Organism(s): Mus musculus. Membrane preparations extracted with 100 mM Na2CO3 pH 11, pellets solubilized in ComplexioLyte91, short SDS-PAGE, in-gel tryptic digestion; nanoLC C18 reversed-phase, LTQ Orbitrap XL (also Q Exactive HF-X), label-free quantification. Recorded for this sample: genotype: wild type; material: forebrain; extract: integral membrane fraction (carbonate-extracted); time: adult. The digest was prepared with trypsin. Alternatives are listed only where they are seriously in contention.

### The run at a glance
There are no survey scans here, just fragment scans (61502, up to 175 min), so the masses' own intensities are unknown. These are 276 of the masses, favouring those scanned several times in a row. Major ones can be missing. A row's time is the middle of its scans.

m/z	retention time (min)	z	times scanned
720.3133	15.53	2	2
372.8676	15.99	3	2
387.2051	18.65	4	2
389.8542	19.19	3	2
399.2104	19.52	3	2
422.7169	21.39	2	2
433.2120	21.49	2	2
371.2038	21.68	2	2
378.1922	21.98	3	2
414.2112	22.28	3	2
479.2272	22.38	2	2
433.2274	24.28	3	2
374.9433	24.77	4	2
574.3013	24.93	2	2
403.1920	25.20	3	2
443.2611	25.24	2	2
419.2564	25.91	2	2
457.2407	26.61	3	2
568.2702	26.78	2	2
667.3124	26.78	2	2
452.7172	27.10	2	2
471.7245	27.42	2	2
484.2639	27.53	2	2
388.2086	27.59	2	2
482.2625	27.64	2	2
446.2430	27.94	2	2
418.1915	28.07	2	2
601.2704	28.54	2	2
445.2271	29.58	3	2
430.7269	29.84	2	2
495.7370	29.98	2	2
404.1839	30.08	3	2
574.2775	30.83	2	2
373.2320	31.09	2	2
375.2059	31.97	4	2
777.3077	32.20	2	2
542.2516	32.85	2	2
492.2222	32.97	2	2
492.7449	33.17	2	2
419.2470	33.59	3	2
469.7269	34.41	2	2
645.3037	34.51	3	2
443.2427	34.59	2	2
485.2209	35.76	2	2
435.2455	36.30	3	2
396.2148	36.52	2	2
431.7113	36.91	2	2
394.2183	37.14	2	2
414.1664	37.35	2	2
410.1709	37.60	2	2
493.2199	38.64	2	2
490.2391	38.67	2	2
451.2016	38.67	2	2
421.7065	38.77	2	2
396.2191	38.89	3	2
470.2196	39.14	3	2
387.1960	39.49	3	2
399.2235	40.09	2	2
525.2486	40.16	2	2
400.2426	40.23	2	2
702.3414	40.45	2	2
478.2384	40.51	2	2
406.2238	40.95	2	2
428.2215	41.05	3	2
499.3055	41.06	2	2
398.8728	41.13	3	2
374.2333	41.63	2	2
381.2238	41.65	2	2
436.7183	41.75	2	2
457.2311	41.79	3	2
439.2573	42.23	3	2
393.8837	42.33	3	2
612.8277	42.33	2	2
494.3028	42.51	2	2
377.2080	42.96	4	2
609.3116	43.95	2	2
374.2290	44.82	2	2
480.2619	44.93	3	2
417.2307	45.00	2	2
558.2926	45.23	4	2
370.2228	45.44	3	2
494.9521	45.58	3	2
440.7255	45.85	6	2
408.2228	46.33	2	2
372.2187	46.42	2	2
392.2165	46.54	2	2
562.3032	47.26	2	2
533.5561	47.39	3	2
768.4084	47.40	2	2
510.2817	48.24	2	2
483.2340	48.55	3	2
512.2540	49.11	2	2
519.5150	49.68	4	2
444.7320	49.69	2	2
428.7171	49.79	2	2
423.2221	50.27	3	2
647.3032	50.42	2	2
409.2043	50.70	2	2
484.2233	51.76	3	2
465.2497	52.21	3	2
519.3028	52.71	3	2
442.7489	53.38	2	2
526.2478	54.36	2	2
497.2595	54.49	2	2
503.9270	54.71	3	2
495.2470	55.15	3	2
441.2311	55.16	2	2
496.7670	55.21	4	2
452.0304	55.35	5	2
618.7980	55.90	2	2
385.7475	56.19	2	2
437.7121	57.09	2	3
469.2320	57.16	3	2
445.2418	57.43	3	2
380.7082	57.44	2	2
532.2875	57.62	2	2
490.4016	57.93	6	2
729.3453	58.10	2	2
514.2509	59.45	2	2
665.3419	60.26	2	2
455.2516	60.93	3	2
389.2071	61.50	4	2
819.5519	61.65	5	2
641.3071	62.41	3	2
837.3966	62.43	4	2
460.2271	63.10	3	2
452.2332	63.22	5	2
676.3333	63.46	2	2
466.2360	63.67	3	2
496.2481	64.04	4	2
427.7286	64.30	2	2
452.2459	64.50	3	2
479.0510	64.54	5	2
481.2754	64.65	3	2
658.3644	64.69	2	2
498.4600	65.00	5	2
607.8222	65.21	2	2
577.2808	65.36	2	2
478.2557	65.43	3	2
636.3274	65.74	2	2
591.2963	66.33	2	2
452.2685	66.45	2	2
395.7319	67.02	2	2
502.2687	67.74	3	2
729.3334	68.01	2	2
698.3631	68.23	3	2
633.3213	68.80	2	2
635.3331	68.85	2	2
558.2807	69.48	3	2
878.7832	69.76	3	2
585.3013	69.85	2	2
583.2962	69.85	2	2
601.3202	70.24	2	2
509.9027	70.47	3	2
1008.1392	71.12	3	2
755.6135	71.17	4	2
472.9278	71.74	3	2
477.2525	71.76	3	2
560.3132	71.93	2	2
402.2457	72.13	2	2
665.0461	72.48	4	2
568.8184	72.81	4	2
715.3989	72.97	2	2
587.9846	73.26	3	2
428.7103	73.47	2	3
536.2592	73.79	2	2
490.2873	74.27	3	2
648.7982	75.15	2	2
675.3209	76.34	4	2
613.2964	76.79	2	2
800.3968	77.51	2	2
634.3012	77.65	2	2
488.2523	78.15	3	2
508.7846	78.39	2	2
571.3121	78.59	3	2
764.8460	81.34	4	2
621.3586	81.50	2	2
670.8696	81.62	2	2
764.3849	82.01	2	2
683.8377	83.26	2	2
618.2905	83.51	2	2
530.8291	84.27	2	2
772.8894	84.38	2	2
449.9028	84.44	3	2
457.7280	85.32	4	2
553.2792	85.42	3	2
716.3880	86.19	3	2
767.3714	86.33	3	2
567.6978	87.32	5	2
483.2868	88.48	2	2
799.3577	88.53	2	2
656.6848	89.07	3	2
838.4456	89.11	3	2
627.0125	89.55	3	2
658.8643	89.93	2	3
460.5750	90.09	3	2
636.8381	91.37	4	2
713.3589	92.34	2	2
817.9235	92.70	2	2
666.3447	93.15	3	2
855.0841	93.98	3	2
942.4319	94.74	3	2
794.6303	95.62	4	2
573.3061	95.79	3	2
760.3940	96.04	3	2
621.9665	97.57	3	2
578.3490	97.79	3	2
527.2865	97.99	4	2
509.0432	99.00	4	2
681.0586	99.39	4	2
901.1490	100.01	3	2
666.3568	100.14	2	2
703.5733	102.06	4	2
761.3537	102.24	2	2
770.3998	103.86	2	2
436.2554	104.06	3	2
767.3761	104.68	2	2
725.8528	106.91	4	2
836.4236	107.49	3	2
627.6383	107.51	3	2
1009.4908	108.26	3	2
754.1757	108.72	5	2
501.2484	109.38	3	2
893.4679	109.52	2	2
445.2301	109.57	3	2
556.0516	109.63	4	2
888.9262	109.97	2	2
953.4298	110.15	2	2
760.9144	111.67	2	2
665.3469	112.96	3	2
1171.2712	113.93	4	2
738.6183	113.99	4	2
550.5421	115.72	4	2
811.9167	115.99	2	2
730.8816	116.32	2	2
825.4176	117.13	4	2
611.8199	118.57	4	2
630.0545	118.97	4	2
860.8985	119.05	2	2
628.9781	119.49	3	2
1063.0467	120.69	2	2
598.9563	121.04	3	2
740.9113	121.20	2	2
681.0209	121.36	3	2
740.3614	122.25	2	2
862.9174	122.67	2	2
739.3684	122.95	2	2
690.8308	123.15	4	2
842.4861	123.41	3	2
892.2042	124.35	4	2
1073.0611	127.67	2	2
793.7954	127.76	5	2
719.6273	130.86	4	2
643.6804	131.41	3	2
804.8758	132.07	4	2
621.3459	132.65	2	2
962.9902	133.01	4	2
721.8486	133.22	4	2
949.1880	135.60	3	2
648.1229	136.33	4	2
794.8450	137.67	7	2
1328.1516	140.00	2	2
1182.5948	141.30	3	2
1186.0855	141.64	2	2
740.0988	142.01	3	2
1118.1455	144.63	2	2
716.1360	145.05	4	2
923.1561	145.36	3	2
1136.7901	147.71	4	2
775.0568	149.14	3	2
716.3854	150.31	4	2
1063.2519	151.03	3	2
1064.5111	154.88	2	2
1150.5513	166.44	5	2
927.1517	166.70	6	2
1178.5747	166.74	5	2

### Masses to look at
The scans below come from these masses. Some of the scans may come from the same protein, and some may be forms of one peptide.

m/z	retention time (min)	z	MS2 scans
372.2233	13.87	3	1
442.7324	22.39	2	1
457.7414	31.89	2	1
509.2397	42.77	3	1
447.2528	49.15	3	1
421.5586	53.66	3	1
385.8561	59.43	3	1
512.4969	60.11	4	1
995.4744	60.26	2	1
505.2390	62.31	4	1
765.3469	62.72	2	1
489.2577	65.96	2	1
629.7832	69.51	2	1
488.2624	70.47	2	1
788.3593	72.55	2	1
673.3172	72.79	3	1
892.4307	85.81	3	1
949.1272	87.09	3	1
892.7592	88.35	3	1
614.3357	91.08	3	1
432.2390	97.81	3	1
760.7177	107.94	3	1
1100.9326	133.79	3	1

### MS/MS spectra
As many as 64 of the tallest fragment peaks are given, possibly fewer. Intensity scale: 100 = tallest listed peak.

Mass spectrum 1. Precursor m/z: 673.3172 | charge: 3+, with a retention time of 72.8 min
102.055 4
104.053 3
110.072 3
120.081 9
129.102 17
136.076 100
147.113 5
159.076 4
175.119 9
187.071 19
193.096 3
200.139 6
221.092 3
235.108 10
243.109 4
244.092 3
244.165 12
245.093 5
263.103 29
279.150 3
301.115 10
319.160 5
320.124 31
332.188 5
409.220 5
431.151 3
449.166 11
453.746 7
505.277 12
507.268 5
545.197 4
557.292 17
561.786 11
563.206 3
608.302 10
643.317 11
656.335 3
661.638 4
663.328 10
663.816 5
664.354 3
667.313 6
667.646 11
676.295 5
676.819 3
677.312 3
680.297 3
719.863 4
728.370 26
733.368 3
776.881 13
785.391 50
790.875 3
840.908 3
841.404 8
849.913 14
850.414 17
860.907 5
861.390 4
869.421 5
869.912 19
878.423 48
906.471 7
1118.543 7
Peaks accounted for: 175.12 y(1); 507.27 y(4); 332.19 y(5)(2+); 453.75 y(7)(2+); 561.79 y(9)(2+); 643.32 y(10)(2+); 728.37 y(12)(2+); 785.39 y(13)(2+); 849.91 y(14)(2+); 878.42 y(15)(2+); 263.10 b(2); 320.12 b(3); 449.17 b(4); 563.21 b(5); 676.30 b(6); 719.86 y(12)-17(2+); 776.88 y(13)-17(2+); 840.91 y(14)-18(2+); 841.40 y(14)-17(2+); 869.42 y(15)-18(2+); 869.91 y(15)-17(2+); 245.09 b(2)-18; 545.20 b(5)-18; 235.11 a(2); 667.31 precursor-18(3+); 667.65 precursor-17(3+); 159.08 internal GE-28; 187.07 internal GE; 193.10 internal YG-28; 221.09 internal YG; 244.09 internal EN; 301.12 internal GEN; 102.06 imm(E); 120.08 imm(F); 136.08 imm(Y); 850.41 y(14)(2+)+i
ID: [Formyl]-AYGENIGYSEKDRFQGR [0.80]

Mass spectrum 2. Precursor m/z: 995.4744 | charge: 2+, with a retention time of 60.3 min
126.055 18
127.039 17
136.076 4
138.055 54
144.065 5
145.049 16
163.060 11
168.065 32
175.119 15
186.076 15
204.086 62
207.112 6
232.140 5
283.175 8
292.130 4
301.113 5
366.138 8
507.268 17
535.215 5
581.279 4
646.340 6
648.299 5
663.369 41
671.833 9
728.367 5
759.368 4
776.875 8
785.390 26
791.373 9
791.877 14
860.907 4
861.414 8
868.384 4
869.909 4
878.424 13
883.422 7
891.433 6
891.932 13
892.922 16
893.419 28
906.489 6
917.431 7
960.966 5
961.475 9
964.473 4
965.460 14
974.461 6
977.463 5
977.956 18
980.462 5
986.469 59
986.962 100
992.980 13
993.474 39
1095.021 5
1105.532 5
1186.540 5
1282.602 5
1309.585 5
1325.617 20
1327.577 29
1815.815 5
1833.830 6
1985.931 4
Peaks accounted for: 175.12 y(1); 232.14 y(2); 507.27 y(4); 663.37 y(5); 906.49 y(7); 671.83 y(11)(2+); 728.37 y(12)(2+); 785.39 y(13)(2+); 878.42 y(15)(2+); 292.13 b(3); 535.22 b(5); 648.30 b(6); 868.38 b(8); 1327.58 b(12); 1815.82 b(16); 646.34 y(5)-17; 1105.53 y(9)-17; 1325.62 y(11)-17; 776.88 y(13)-17(2+); 869.91 y(15)-17(2+); 1309.59 b(12)-18; 207.11 a(2); 986.47 precursor-18(2+); 986.96 precursor-17(2+); 301.11 internal GEN; 136.08 imm(Y)
ID: AYGENIGYSEKDRFQGR [0.99]

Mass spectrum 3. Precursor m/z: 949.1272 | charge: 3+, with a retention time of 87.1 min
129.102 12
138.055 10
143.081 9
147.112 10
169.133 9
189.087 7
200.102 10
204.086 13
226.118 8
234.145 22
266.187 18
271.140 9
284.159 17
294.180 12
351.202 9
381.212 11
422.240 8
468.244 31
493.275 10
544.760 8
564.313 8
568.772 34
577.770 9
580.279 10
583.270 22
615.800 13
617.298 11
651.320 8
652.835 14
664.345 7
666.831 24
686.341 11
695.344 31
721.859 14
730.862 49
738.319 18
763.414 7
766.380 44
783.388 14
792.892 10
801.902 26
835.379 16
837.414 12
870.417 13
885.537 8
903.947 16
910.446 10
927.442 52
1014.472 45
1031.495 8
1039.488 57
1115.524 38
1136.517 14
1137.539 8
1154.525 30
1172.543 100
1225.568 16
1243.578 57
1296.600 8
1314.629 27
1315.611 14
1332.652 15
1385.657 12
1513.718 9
Peaks accounted for: 147.11 y(1); 234.15 y(2); 381.21 y(3); 468.24 y(4); 583.27 y(5); 783.39 y(7); 870.42 y(8); 927.44 y(9); 1014.47 y(10); 1115.52 y(11); 1172.54 y(12); 1243.58 y(13); 1314.63 y(14); 1385.66 y(15); 1513.72 y(17); 903.95 y(20)(2+); 189.09 b(2); 664.35 b(6); 763.41 b(7); 910.45 b(8); 1039.49 b(9); 568.77 b(10)(2+); 617.30 b(11)(2+); 1332.65 b(12); 666.83 b(12)(2+); 695.34 b(13)(2+); 730.86 b(14)(2+); 766.38 b(15)(2+); 801.90 b(16)(2+); 837.41 b(17)(2+); 129.10 y(1)-18; 1154.53 y(12)-18; 577.77 y(12)-18(2+); 1225.57 y(13)-18; 1296.60 y(14)-18; 284.16 b(3)-18; 686.34 b(13)-18(2+); 721.86 b(14)-18(2+); 792.89 b(16)-18(2+); 143.08 internal AA; 200.10 internal GAA; 226.12 internal PQ; 271.14 internal GAAA; 294.18 internal PPV; 351.20 internal PPVG; 422.24 internal PPVGA; 493.28 internal PPVGAA; 738.32 internal PQHVM[Oxidation]E
ID: TSLPQHVM[Oxidation]EPPVGAAAAGTSGSSLDSFSK [0.99]

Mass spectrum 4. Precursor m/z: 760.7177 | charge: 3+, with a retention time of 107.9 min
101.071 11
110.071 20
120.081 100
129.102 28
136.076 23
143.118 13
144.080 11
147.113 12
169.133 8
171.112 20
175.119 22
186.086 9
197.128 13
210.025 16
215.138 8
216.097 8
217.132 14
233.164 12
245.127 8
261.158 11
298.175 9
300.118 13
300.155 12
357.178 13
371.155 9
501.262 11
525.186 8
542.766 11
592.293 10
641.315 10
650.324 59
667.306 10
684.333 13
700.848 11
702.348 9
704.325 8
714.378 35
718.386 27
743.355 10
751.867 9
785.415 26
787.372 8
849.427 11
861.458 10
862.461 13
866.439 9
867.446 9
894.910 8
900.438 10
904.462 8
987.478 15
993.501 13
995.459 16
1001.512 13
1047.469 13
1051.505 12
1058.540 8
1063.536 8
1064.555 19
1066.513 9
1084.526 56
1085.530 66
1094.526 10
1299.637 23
Peaks accounted for: 175.12 y(1); 718.39 y(8); 904.46 y(9); 1001.51 y(10); 501.26 y(10)(2+); 1058.54 y(11); 1299.64 y(14); 650.32 y(14)(2+); 700.85 y(15)(2+); 186.09 b(2); 684.33 b(8); 641.32 y(14)-18(2+); 667.31 b(8)-17; 216.10 internal GSA; 298.18 internal PVT
ID: NAAGEAGLPVTPGSGPWGSAASLGR [0.90]
Probably co-isolated: LPDGSSFTNQFPSDAPLEEAR, 3+, precursor 760.03. Ions: 704.33 b(7); 714.38 y(6); 785.42 y(7); 900.44 y(8); 987.48 y(9); 1047.47 b(10); 1084.53 y(10)

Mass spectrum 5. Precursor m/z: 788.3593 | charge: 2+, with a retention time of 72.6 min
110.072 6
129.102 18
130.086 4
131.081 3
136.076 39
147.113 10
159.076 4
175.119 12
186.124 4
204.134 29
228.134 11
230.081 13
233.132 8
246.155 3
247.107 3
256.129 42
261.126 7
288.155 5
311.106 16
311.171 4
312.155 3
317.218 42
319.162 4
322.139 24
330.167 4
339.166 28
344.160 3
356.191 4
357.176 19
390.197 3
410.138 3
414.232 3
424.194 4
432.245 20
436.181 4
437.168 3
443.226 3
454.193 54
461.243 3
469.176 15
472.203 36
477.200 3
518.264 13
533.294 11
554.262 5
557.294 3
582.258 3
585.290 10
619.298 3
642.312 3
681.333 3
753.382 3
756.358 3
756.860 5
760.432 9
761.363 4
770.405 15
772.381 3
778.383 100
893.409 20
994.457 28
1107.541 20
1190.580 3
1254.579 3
Peaks accounted for: 175.12 y(1); 246.16 y(2); 461.24 y(4); 518.26 y(5); 681.33 y(6); 778.38 y(7); 893.41 y(8); 994.46 y(9); 1107.54 y(10); 1254.58 y(11); 159.08 b(2); 322.14 b(3); 469.18 b(4); 582.26 b(5); 761.36 y(7)-17; 1190.58 y(11)-64; 131.08 a(2); 554.26 a(5); 756.36 precursor-64(2+); 312.16 internal LTD-18; 330.17 internal LTD; 436.18 internal YGSQ; 477.20 internal M[Oxidation]LTD; 136.08 imm(Y); 756.86 precursor-64(2+)+i
ID: SAYM[Oxidation]LTDPYGSQAR [0.99]

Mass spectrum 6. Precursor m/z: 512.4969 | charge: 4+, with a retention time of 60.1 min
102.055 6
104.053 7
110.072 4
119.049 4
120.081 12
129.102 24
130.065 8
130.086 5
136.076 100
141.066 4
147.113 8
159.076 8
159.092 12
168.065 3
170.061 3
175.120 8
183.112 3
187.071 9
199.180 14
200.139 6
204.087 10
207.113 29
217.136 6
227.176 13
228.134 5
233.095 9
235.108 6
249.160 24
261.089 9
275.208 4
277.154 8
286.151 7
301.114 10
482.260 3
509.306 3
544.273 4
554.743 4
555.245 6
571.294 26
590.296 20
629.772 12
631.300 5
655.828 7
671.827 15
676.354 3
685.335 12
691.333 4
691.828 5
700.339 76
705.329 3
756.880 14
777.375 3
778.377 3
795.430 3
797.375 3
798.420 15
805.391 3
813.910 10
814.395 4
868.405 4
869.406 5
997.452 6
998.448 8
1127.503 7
Peaks accounted for: 175.12 y(1); 482.26 y(7)(2+); 590.30 y(9)(2+); 671.83 y(10)(2+); 700.34 y(11)(2+); 756.88 y(12)(2+); 813.91 y(13)(2+); 235.11 b(2); 691.33 y(11)-18(2+); 691.83 y(11)-17(2+); 805.39 y(13)-17(2+); 207.11 a(2); 159.08 internal GE-28; 187.07 internal GE; 200.14 internal NI-28; 228.13 internal NI; 301.11 internal GEN; 102.06 imm(E); 120.08 imm(F); 136.08 imm(Y)
ID: AYGENIGYSEK[Carbamidomethyl]DRFQGR [0.35]; or AYGENIGYSEKD[Carbamidomethyl]RFQGR [0.35]

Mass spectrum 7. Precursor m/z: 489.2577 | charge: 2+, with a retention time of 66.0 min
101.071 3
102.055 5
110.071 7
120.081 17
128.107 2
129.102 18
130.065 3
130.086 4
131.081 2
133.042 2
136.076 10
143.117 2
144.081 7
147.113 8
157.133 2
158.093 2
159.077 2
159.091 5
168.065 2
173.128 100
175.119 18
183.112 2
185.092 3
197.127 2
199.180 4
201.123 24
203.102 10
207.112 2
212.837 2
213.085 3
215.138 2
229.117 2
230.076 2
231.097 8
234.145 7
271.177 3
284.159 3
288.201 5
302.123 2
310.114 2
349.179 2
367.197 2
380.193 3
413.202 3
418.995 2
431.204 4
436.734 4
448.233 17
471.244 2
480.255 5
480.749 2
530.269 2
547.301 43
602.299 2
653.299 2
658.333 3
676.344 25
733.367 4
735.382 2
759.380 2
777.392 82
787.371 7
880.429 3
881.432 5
Peaks accounted for: 175.12 y(1); 288.20 y(2); 448.23 y(3); 547.30 y(4); 676.34 y(5); 777.39 y(6); 201.12 b(2); 158.09 y(1)-17; 271.18 y(2)-17; 431.20 y(3)-17; 530.27 y(4)-17; 658.33 y(5)-18; 759.38 y(6)-18; 380.19 y(6)-18(2+); 436.73 y(7)-18(2+); 183.11 b(2)-18; 284.16 b(3)-18; 413.20 b(4)-18; 173.13 a(2); 480.26 precursor-18(2+); 480.75 precursor-17(2+); 197.13 internal LT-18; 203.10 internal TE-28; 213.09 internal TE-18; 215.14 internal LT; 229.12 internal EV; 231.10 internal TE; 102.06 imm(E); 133.04 imm(C(cam))
ID: SLTEVC[Carbamidomethyl]LR [0.99]

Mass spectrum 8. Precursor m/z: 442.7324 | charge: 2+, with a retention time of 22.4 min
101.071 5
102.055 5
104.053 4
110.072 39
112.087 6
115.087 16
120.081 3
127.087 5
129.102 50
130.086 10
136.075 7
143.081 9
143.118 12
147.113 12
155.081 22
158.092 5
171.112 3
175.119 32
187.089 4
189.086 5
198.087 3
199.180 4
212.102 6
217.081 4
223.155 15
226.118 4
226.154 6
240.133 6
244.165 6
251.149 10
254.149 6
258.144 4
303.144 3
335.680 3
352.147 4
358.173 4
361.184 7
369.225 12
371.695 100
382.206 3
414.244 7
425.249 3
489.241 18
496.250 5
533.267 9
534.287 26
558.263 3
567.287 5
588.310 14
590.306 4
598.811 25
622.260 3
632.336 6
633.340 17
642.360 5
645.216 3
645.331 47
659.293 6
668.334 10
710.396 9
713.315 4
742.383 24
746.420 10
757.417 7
Peaks accounted for: 175.12 y(1); 361.18 y(3); 489.24 y(4); 588.31 y(5); 645.33 y(6); 742.38 y(7); 371.70 y(7)(2+); 143.08 b(2); 240.13 b(3); 158.09 y(1)-17; 115.09 a(2); 226.12 internal APG; 254.15 internal PGV; 382.21 internal PGVQ; 101.07 imm(Q); 102.06 imm(E); 112.09 imm(R-17)
ID: AAPGVQGER [0.99]

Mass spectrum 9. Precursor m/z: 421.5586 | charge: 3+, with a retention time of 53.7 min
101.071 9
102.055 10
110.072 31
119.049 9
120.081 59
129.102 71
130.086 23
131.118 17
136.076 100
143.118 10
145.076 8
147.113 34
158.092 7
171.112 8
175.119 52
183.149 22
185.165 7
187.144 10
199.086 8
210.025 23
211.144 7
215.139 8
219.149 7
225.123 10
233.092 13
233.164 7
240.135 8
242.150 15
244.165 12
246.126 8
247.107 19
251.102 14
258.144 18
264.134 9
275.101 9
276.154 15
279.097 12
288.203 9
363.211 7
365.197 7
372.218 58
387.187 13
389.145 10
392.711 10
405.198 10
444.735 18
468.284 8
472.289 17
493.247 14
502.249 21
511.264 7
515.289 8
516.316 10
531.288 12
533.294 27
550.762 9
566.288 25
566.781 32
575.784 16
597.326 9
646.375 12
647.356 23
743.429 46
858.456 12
Peaks accounted for: 147.11 y(1); 276.15 y(2); 405.20 y(3); 533.29 y(4); 646.38 y(5); 743.43 y(6); 372.22 y(6)(2+); 511.26 y(8)(2+); 242.15 b(2); 129.10 y(1)-18; 130.09 y(1)-17; 258.14 y(2)-18; 387.19 y(3)-18; 363.21 y(6)-18(2+); 566.29 y(9)-18(2+); 566.78 y(9)-17(2+); 225.12 b(2)-17; 183.15 internal PI-28; 211.14 internal PI; 251.10 internal YD-28; 279.10 internal YD; 468.28 internal PIKE; 597.33 internal PIKEE; 101.07 imm(Q); 102.06 imm(E); 136.08 imm(Y)
ID: IQYDPIKEEK [0.99]

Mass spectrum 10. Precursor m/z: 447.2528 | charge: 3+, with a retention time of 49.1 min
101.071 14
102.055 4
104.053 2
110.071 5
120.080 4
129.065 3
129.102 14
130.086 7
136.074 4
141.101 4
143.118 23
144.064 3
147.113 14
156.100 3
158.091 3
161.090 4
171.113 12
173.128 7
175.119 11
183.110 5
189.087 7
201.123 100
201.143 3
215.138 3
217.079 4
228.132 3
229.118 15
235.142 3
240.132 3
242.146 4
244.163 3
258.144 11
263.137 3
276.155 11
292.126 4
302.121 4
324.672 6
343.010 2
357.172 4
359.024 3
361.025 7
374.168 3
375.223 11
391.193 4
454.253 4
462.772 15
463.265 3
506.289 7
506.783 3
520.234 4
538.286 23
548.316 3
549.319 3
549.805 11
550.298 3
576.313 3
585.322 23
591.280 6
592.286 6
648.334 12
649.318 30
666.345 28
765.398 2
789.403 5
Peaks accounted for: 175.12 y(1); 462.77 y(9)(2+); 506.29 y(10)(2+); 549.81 y(11)(2+); 585.32 y(12)(2+); 171.11 b(2); 158.09 y(1)-17; 576.31 y(12)-18(2+); 143.12 a(2)
ID: GLASSPTGGALRPR [0.90]

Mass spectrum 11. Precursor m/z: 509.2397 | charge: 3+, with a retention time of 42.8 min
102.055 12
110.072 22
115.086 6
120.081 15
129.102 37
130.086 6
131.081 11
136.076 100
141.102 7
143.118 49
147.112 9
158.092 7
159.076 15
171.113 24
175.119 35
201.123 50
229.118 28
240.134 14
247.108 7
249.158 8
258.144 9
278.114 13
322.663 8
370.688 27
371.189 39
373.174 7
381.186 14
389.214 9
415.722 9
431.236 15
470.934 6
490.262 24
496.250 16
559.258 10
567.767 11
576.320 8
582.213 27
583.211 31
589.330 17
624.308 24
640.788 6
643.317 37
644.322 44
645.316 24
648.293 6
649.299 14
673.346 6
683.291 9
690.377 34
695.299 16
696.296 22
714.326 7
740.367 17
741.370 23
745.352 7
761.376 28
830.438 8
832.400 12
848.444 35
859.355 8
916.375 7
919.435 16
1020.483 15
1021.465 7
Peaks accounted for: 175.12 y(1); 496.25 y(4); 624.31 y(5); 381.19 y(6)(2+); 832.40 y(7); 919.44 y(8); 1020.48 y(9); 567.77 y(10)(2+); 649.30 y(11)(2+); 229.12 b(2); 158.09 y(1)-17; 640.79 y(11)-17(2+); 201.12 a(2); 102.06 imm(E); 110.07 imm(H); 120.08 imm(F); 136.08 imm(Y)
ID: VEYNTSAHQSSFR [0.99]
Probably co-isolated: GLSATVTGGQK, 2+, precursor 509.78. Ions: 147.11 y(1); 171.11 b(2); 258.14 b(3); 389.21 y(4); 490.26 y(5); 589.33 y(6); 690.38 y(7); 848.44 y(9)

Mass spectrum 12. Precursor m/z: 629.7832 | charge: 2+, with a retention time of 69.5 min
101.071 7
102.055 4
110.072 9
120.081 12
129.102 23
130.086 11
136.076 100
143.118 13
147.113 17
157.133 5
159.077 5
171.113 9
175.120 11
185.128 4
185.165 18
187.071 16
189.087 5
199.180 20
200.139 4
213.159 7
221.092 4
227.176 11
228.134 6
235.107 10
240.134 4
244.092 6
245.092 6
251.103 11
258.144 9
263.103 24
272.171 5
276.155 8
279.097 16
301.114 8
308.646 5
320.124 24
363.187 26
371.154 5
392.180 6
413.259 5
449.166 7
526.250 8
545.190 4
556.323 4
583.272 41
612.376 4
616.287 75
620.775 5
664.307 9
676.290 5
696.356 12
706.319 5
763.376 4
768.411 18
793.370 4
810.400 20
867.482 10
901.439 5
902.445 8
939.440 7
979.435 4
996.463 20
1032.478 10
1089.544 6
Peaks accounted for: 147.11 y(1); 276.16 y(2); 363.19 y(3); 526.25 y(4); 583.27 y(5); 696.36 y(6); 810.40 y(7); 939.44 y(8); 996.46 y(9); 263.10 b(2); 320.12 b(3); 449.17 b(4); 676.29 b(6); 129.10 y(1)-18; 130.09 y(1)-17; 258.14 y(2)-18; 793.37 y(7)-17; 979.44 y(9)-17; 245.09 b(2)-18; 235.11 a(2); 620.78 precursor-18(2+); 143.12 internal IG-28; 159.08 internal GE-28; 171.11 internal IG; 187.07 internal GE; 200.14 internal NI-28; 221.09 internal YG; 228.13 internal NI; 244.09 internal EN; 251.10 internal YS; 301.11 internal GEN; 102.06 imm(E); 136.08 imm(Y)
ID: [Formyl]-AYGENIGYSEK [0.80]

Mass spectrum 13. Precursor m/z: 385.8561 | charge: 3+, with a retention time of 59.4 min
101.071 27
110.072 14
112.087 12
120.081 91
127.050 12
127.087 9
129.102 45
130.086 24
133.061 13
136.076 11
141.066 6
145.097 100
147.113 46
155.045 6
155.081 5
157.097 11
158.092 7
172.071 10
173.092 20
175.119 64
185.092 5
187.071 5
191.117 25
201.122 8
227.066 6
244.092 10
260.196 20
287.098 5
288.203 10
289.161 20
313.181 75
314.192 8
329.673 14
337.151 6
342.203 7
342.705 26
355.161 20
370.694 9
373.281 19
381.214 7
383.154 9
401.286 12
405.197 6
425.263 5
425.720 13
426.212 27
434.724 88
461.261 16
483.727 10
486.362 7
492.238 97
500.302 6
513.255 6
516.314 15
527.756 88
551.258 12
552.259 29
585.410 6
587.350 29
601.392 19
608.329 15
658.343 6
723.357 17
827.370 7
Peaks accounted for: 175.12 y(1); 313.18 y(4)(2+); 370.69 y(5)(2+); 434.72 y(6)(2+); 492.24 y(7)(2+); 527.76 y(8)(2+); 173.09 b(2); 158.09 y(1)-17; 314.19 y(2)-17; 461.26 y(3)-17; 608.33 y(4)-17; 723.36 y(5)-17; 425.72 y(6)-18(2+); 426.21 y(6)-17(2+); 483.73 y(7)-17(2+); 155.08 b(2)-18; 145.10 a(2); 187.07 internal AD; 244.09 internal DQ; 101.07 imm(Q); 112.09 imm(R-17); 120.08 imm(F)
ID: TADQDFFRR [0.99]

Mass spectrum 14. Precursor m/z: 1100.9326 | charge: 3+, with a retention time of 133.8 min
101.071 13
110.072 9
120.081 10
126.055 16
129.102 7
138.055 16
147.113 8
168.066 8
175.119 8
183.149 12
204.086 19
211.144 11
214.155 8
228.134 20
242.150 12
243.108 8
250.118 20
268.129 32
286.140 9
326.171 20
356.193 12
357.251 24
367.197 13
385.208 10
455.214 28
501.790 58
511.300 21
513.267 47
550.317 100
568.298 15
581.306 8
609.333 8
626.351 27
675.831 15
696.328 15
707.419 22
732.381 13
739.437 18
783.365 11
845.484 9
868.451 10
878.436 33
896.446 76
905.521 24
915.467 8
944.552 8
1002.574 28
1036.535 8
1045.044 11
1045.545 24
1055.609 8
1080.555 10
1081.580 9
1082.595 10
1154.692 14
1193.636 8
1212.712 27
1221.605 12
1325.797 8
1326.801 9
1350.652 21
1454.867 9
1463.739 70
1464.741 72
Peaks accounted for: 175.12 y(1); 511.30 y(5); 707.42 y(7); 905.52 y(9); 1002.57 y(10); 501.79 y(10)(2+); 550.32 y(11)(2+); 1212.71 y(12); 1325.80 y(13); 581.31 b(6); 696.33 b(7); 783.37 b(8); 896.45 b(9); 1221.61 b(12); 1350.65 b(13); 675.83 b(13)(2+); 1463.74 b(14); 1045.04 b(20)(2+); 1082.60 y(11)-17; 878.44 b(9)-18; 915.47 b(18)-18(2+); 1036.54 b(20)-17(2+); 868.45 a(9); 183.15 internal LP-28; 211.14 internal LP; 214.16 internal QL-28; 228.13 internal VQ; 242.15 internal QL; 268.13 internal PST-18; 286.14 internal PST; 326.17 internal PLD; 385.21 internal PSTV; 455.21 internal PLDE; 513.27 internal PSTVQ; 568.30 internal PLDEL; 626.35 internal PSTVQL; 101.07 imm(Q); 110.07 imm(H); 1045.55 b(20)(2+)+i; 1326.80 y(13)+i; 1464.74 b(14)+i
ID: HGLSSVDSLPLDELPSTVQLLPPPTPVPAPAR [0.90]

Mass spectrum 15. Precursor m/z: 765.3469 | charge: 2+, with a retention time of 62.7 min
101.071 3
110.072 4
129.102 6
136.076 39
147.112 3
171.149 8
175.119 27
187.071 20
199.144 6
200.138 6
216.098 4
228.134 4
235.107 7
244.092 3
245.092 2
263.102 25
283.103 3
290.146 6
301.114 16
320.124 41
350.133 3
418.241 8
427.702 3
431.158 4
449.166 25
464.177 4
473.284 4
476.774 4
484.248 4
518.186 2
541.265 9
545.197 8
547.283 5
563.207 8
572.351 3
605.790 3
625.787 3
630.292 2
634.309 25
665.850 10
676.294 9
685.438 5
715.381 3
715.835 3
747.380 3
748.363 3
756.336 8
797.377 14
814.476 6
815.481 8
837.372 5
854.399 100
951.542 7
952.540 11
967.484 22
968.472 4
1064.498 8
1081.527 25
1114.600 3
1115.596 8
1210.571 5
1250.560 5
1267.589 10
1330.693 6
Peaks accounted for: 175.12 y(1); 290.15 y(2); 418.24 y(3); 547.28 y(4); 634.31 y(5); 797.38 y(6); 854.40 y(7); 427.70 y(7)(2+); 967.48 y(8); 484.25 y(8)(2+); 1081.53 y(9); 541.27 y(9)(2+); 1210.57 y(10); 605.79 y(10)(2+); 1267.59 y(11); 715.84 y(12)(2+); 263.10 b(2); 320.12 b(3); 449.17 b(4); 563.21 b(5); 676.29 b(6); 837.37 y(7)-17; 1064.50 y(9)-17; 1250.56 y(11)-17; 625.79 y(11)-17(2+); 245.09 b(2)-18; 431.16 b(4)-18; 545.20 b(5)-18; 235.11 a(2); 756.34 precursor-18(2+); 187.07 internal GE; 200.14 internal NI-28; 216.10 internal EN-28; 228.13 internal NI; 244.09 internal EN; 283.10 internal GEN-18; 301.11 internal GEN; 350.13 internal YGE; 464.18 internal YGEN; 136.08 imm(Y)
ID: [Formyl]-AYGENIGYSEKDR [0.85]

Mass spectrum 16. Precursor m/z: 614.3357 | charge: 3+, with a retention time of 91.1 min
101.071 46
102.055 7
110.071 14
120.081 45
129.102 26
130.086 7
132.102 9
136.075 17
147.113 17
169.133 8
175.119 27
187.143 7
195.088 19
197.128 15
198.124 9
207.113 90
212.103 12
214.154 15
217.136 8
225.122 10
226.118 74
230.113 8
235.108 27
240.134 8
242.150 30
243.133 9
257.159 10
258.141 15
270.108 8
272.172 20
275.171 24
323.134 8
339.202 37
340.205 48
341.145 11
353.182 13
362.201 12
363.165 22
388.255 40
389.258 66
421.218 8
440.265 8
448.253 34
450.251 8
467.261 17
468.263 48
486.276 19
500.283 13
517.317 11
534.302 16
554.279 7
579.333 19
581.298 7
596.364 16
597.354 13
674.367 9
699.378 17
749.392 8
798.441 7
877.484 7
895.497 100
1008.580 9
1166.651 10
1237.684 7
Peaks accounted for: 147.11 y(1); 275.17 y(2); 362.20 y(3); 699.38 y(6); 798.44 y(7); 895.50 y(8); 448.25 y(8)(2+); 1008.58 y(9); 1166.65 y(11); 1237.68 y(12); 877.48 y(16)(2+); 235.11 b(2); 363.17 b(3); 129.10 y(1)-18; 130.09 y(1)-17; 257.16 y(2)-18; 258.14 y(2)-17; 674.37 y(13)-18(2+); 207.11 a(2); 212.10 internal ASA-18; 230.11 internal ASA; 421.22 internal PVSH; 534.30 internal PVSHI; 101.07 imm(Q); 110.07 imm(H); 120.08 imm(F)
ID: SFQIQASALPVSHISQK [0.99]

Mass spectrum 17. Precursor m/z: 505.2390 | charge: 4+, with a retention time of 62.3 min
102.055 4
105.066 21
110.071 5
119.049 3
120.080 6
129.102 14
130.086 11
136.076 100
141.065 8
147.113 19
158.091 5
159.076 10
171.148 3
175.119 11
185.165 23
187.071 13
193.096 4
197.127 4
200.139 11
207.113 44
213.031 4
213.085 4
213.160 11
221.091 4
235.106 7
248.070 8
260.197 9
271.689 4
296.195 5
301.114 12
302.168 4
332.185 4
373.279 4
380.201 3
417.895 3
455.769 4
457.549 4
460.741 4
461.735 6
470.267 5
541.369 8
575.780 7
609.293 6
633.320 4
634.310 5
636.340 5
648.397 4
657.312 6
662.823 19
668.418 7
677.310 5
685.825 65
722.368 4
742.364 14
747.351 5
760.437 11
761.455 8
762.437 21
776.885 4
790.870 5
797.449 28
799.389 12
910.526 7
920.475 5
Against scan 2, the neutral mass is about 27.99 Da heavier. The peaks in common include scan 2's y(1). Shifted by that mass, divided by the ion's charge: scan 2's y(11)(2+) to 685.83, y(12)(2+) to 742.36, y(13)(2+) to 799.39.
Peaks accounted for: 175.12 y(1); 332.19 y(5)(2+); 575.78 y(9)(2+); 657.31 y(10)(2+); 685.83 y(11)(2+); 457.55 y(11)(3+); 742.36 y(12)(2+); 799.39 y(13)(2+); 235.11 b(2); 158.09 y(1)-17; 677.31 y(11)-17(2+); 790.87 y(13)-17(2+); 207.11 a(2); 159.08 internal GE-28; 187.07 internal GE; 193.10 internal YG-28; 221.09 internal YG; 301.11 internal GEN; 102.06 imm(E); 120.08 imm(F); 136.08 imm(Y)
ID: AYGENIGYS[Formyl]EKDRFQGR [0.65]; or AYGENIGYSEK[Formyl]DRFQGR [0.20]

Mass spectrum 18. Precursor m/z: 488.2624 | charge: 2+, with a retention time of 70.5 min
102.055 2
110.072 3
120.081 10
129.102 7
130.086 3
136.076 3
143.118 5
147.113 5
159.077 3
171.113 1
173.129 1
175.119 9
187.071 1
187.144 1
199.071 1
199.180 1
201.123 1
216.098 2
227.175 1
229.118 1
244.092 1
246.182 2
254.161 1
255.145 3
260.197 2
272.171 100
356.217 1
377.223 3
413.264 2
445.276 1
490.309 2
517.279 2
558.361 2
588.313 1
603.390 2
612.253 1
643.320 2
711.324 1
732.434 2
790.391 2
Peaks accounted for: 147.11 y(1); 246.18 y(2); 377.22 y(3); 490.31 y(4); 603.39 y(5); 732.43 y(6); 244.09 b(2); 129.10 y(1)-18; 130.09 y(1)-17; 216.10 a(2); 102.06 imm(E)
ID: NEELIMVK [0.90]

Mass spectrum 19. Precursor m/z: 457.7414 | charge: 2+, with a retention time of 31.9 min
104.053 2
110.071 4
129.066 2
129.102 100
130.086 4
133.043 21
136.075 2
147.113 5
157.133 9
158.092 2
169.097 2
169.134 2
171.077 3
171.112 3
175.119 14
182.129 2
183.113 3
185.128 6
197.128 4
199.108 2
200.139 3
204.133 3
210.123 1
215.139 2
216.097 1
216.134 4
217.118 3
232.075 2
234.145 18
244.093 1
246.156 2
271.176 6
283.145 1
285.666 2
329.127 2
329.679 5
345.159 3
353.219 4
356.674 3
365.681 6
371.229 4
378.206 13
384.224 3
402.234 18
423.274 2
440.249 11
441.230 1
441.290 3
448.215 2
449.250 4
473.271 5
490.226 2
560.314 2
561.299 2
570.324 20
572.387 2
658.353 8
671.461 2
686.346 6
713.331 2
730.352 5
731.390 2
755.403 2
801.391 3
Peaks accounted for: 147.11 y(1); 204.13 y(2); 402.23 y(4); 473.27 y(5); 570.32 y(6); 285.67 y(6)(2+); 730.35 y(7); 365.68 y(7)(2+); 801.39 y(8); 185.13 b(2); 345.16 b(3); 129.10 y(1)-18; 130.09 y(1)-17; 384.22 y(4)-18; 713.33 y(7)-17; 356.67 y(7)-18(2+); 157.13 a(2); 329.13 internal AC[Carbamidomethyl]P; 133.04 imm(C(cam))
ID: LAC[Carbamidomethyl]PAPTGK [0.99]

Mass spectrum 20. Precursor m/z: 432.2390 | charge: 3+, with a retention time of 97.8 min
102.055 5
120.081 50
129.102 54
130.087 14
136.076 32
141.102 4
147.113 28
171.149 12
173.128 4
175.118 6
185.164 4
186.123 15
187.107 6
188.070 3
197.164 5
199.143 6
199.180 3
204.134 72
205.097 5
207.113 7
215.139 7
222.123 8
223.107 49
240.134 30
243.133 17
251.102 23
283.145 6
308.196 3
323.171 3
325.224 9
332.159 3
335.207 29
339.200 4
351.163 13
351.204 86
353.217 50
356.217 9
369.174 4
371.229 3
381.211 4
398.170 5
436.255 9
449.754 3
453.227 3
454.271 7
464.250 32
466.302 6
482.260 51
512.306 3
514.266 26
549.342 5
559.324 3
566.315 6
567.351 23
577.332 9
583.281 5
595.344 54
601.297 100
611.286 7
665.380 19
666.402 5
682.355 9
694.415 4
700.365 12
Peaks accounted for: none made
ID: unidentified

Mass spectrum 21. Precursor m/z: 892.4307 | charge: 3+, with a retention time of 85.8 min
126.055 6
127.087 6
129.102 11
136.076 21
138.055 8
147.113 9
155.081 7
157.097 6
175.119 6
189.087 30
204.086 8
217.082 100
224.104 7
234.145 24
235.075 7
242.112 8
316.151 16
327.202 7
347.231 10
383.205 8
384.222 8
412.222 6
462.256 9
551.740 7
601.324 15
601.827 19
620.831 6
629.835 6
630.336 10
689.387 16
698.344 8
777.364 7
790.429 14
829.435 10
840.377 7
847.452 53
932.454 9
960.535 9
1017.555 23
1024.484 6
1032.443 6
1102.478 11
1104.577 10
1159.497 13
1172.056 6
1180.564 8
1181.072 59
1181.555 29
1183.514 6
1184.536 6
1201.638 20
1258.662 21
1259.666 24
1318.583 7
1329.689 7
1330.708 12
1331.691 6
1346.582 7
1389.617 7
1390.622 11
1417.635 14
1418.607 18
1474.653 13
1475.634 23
Peaks accounted for: 147.11 y(1); 234.15 y(2); 347.23 y(3); 462.26 y(4); 689.39 y(7); 790.43 y(8); 847.45 y(9); 960.54 y(10); 1017.56 y(11); 1201.64 y(13); 601.32 y(13)(2+); 1258.66 y(14); 629.84 y(14)(2+); 1329.69 y(15); 1180.56 y(23)(2+); 217.08 b(2); 316.15 b(3); 698.34 b(6); 1183.51 b(10); 1346.58 b(11); 129.10 y(1)-18; 829.44 y(9)-18; 620.83 y(14)-18(2+); 1172.06 y(23)-17(2+); 189.09 a(2); 1318.58 a(11); 127.09 internal GP-28; 155.08 internal GP; 224.10 internal GPS-18; 242.11 internal GPS; 383.21 internal PER; 136.08 imm(Y); 601.83 y(13)(2+)+i; 1259.67 y(14)+i
ID: SEVPERPNNC[Carbamidomethyl]YAGPSGLGTGGLDISK [0.99]

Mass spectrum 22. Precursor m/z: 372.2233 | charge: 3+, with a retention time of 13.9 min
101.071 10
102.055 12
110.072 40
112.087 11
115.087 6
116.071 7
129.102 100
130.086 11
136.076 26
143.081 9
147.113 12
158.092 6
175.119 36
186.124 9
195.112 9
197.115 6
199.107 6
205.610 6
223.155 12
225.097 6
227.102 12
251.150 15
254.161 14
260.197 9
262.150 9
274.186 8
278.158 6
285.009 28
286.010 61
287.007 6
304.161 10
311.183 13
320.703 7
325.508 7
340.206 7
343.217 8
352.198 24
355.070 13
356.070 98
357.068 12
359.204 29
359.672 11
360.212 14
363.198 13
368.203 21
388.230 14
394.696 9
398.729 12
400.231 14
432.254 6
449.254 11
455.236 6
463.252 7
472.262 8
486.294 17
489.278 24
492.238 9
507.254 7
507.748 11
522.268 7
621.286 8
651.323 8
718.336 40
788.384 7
Peaks accounted for: 147.11 y(1); 260.20 y(2); 486.29 y(4); 400.23 b(3); 129.10 y(1)-18; 130.09 y(1)-17; 102.06 imm(E); 112.09 imm(R-17)
ID: RKDTKPELK [0.90]
Probably co-isolated: RPGGSQGKPEETSR, 4+, precursor 372.19. Ions: 175.12 y(1); 254.16 b(2); 262.15 y(2); 311.18 b(3); 363.20 y(3); 368.20 b(4); 455.24 b(5); 492.24 y(4); 621.29 y(5); 718.34 y(6)

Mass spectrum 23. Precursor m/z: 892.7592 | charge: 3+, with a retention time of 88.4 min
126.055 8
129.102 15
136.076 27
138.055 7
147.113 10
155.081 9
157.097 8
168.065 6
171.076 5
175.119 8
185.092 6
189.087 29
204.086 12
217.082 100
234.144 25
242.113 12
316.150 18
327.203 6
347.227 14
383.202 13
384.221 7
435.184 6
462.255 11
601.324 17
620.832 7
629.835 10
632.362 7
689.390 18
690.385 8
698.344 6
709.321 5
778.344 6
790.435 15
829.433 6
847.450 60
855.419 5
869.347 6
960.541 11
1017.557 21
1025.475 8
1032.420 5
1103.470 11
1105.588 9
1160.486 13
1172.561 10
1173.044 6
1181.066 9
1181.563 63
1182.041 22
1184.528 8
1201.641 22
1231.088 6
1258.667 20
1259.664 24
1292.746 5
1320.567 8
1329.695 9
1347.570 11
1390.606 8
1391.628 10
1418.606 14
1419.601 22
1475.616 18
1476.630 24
Relative to scan 21, this peptide measures about 0.99 Da heavier. Shared peaks include scan 21's y(9), y(10), y(11), y(13), y(13)(2+), y(14), y(14)(2+) and y(15). Moved by the same mass, divided by the ion's charge: scan 21's b(11) to 1347.57, y(23)(2+) to 1181.07.
Peaks accounted for: 147.11 y(1); 234.14 y(2); 347.23 y(3); 462.26 y(4); 632.36 y(6); 689.39 y(7); 790.44 y(8); 847.45 y(9); 960.54 y(10); 1017.56 y(11); 1201.64 y(13); 601.32 y(13)(2+); 1258.67 y(14); 629.84 y(14)(2+); 1329.70 y(15); 1181.07 y(23)(2+); 217.08 b(2); 316.15 b(3); 698.34 b(6); 1347.57 b(11); 1418.61 b(12); 1475.62 b(13); 129.10 y(1)-18; 829.43 y(9)-18; 620.83 y(14)-18(2+); 1172.56 y(23)-17(2+); 189.09 a(2); 1390.61 a(12); 155.08 internal GP; 157.10 internal PS-28; 185.09 internal PS; 242.11 internal GPS; 383.20 internal PER; 709.32 internal PERPNN[Deamidated]; 136.08 imm(Y); 1259.66 y(14)+i; 1419.60 b(12)+i; 1476.63 b(13)+i
ID: SEVPERPNN[Deamidated]C[Carbamidomethyl]YAGPSGLGTGGLDISK [0.55]; or SEVPERPN[Deamidated]NC[Carbamidomethyl]YAGPSGLGTGGLDISK [0.40]

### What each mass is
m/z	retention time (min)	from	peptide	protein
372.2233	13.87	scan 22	RKDTKPELK	Map1a
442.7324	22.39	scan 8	AAPGVQGER	Prrt3
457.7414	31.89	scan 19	LAC[Carbamidomethyl]PAPTGK	Prrt3
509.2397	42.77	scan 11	VEYNTSAHQSSFR	Vps13a
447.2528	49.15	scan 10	GLASSPTGGALRPR	Prrt3
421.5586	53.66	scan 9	IQYDPIKEEK	Vps13a
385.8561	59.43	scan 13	TADQDFFRR	Map1a
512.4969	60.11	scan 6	AYGENIGYSEK[Carbamidomethyl]DRFQGR (only a guess)	Atp1b1, if the peptide is right
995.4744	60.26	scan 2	AYGENIGYSEKDRFQGR	Atp1b1
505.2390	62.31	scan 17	AYGENIGYS[Formyl]EKDRFQGR (site uncertain)	Atp1b1
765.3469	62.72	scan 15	[Formyl]-AYGENIGYSEKDR	Atp1b1
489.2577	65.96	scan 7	SLTEVC[Carbamidomethyl]LR	Prrt3
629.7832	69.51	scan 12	[Formyl]-AYGENIGYSEK (uncertain)	Atp1b1, if the peptide is right
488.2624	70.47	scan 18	NEELIMVK	Prrt3
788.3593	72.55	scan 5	SAYM[Oxidation]LTDPYGSQAR	Prrt3
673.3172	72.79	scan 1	[Formyl]-AYGENIGYSEKDRFQGR (uncertain)	Atp1b1, if the peptide is right
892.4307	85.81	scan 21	SEVPERPNNC[Carbamidomethyl]YAGPSGLGTGGLDISK	Prrt3
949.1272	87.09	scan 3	TSLPQHVM[Oxidation]EPPVGAAAAGTSGSSLDSFSK	Prrt3
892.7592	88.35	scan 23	SEVPERPNN[Deamidated]C[Carbamidomethyl]YAGPSGLGTGGLDISK (site uncertain)	Prrt3
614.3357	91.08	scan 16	SFQIQASALPVSHISQK	Vps13a
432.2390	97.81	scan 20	not assigned	-
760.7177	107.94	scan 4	NAAGEAGLPVTPGSGPWGSAASLGR	Prrt3
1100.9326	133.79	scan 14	HGLSSVDSLPLDELPSTVQLLPPPTPVPAPAR	Prrt3

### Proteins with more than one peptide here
- Scans 2, 15 and 17: 2 peptides of Sodium/potassium-transporting ATPase subunit beta-1 (Atp1b1, P14094). These scans cover residues 279-295 of its 304 residues. Scans 1, 6 and 12 may belong here too.
- Scans 3, 4, 5, 7, 8, 10, 14, 18, 19, 21 and 23: 10 peptides of Proline-rich transmembrane protein 3 (Prrt3, Q6PE13). These scans cover residues 91-99, 176-183, 508-521, 708-742, 747-771, 829-842, 865-901 and 913-944 of its 971 residues.
- Scans 9, 11 and 16: 3 peptides of Intermembrane lipid transfer protein VPS13A (Vps13a, Q5H8C4). These scans cover residues 96-105, 805-821 and 2624-2636 of its 3166 residues.
- Scans 13 and 22: 2 peptides of Microtubule-associated protein 1A (Map1a, Q9QYR6). These scans cover residues 449-457 and 2679-2687 of its 2776 residues.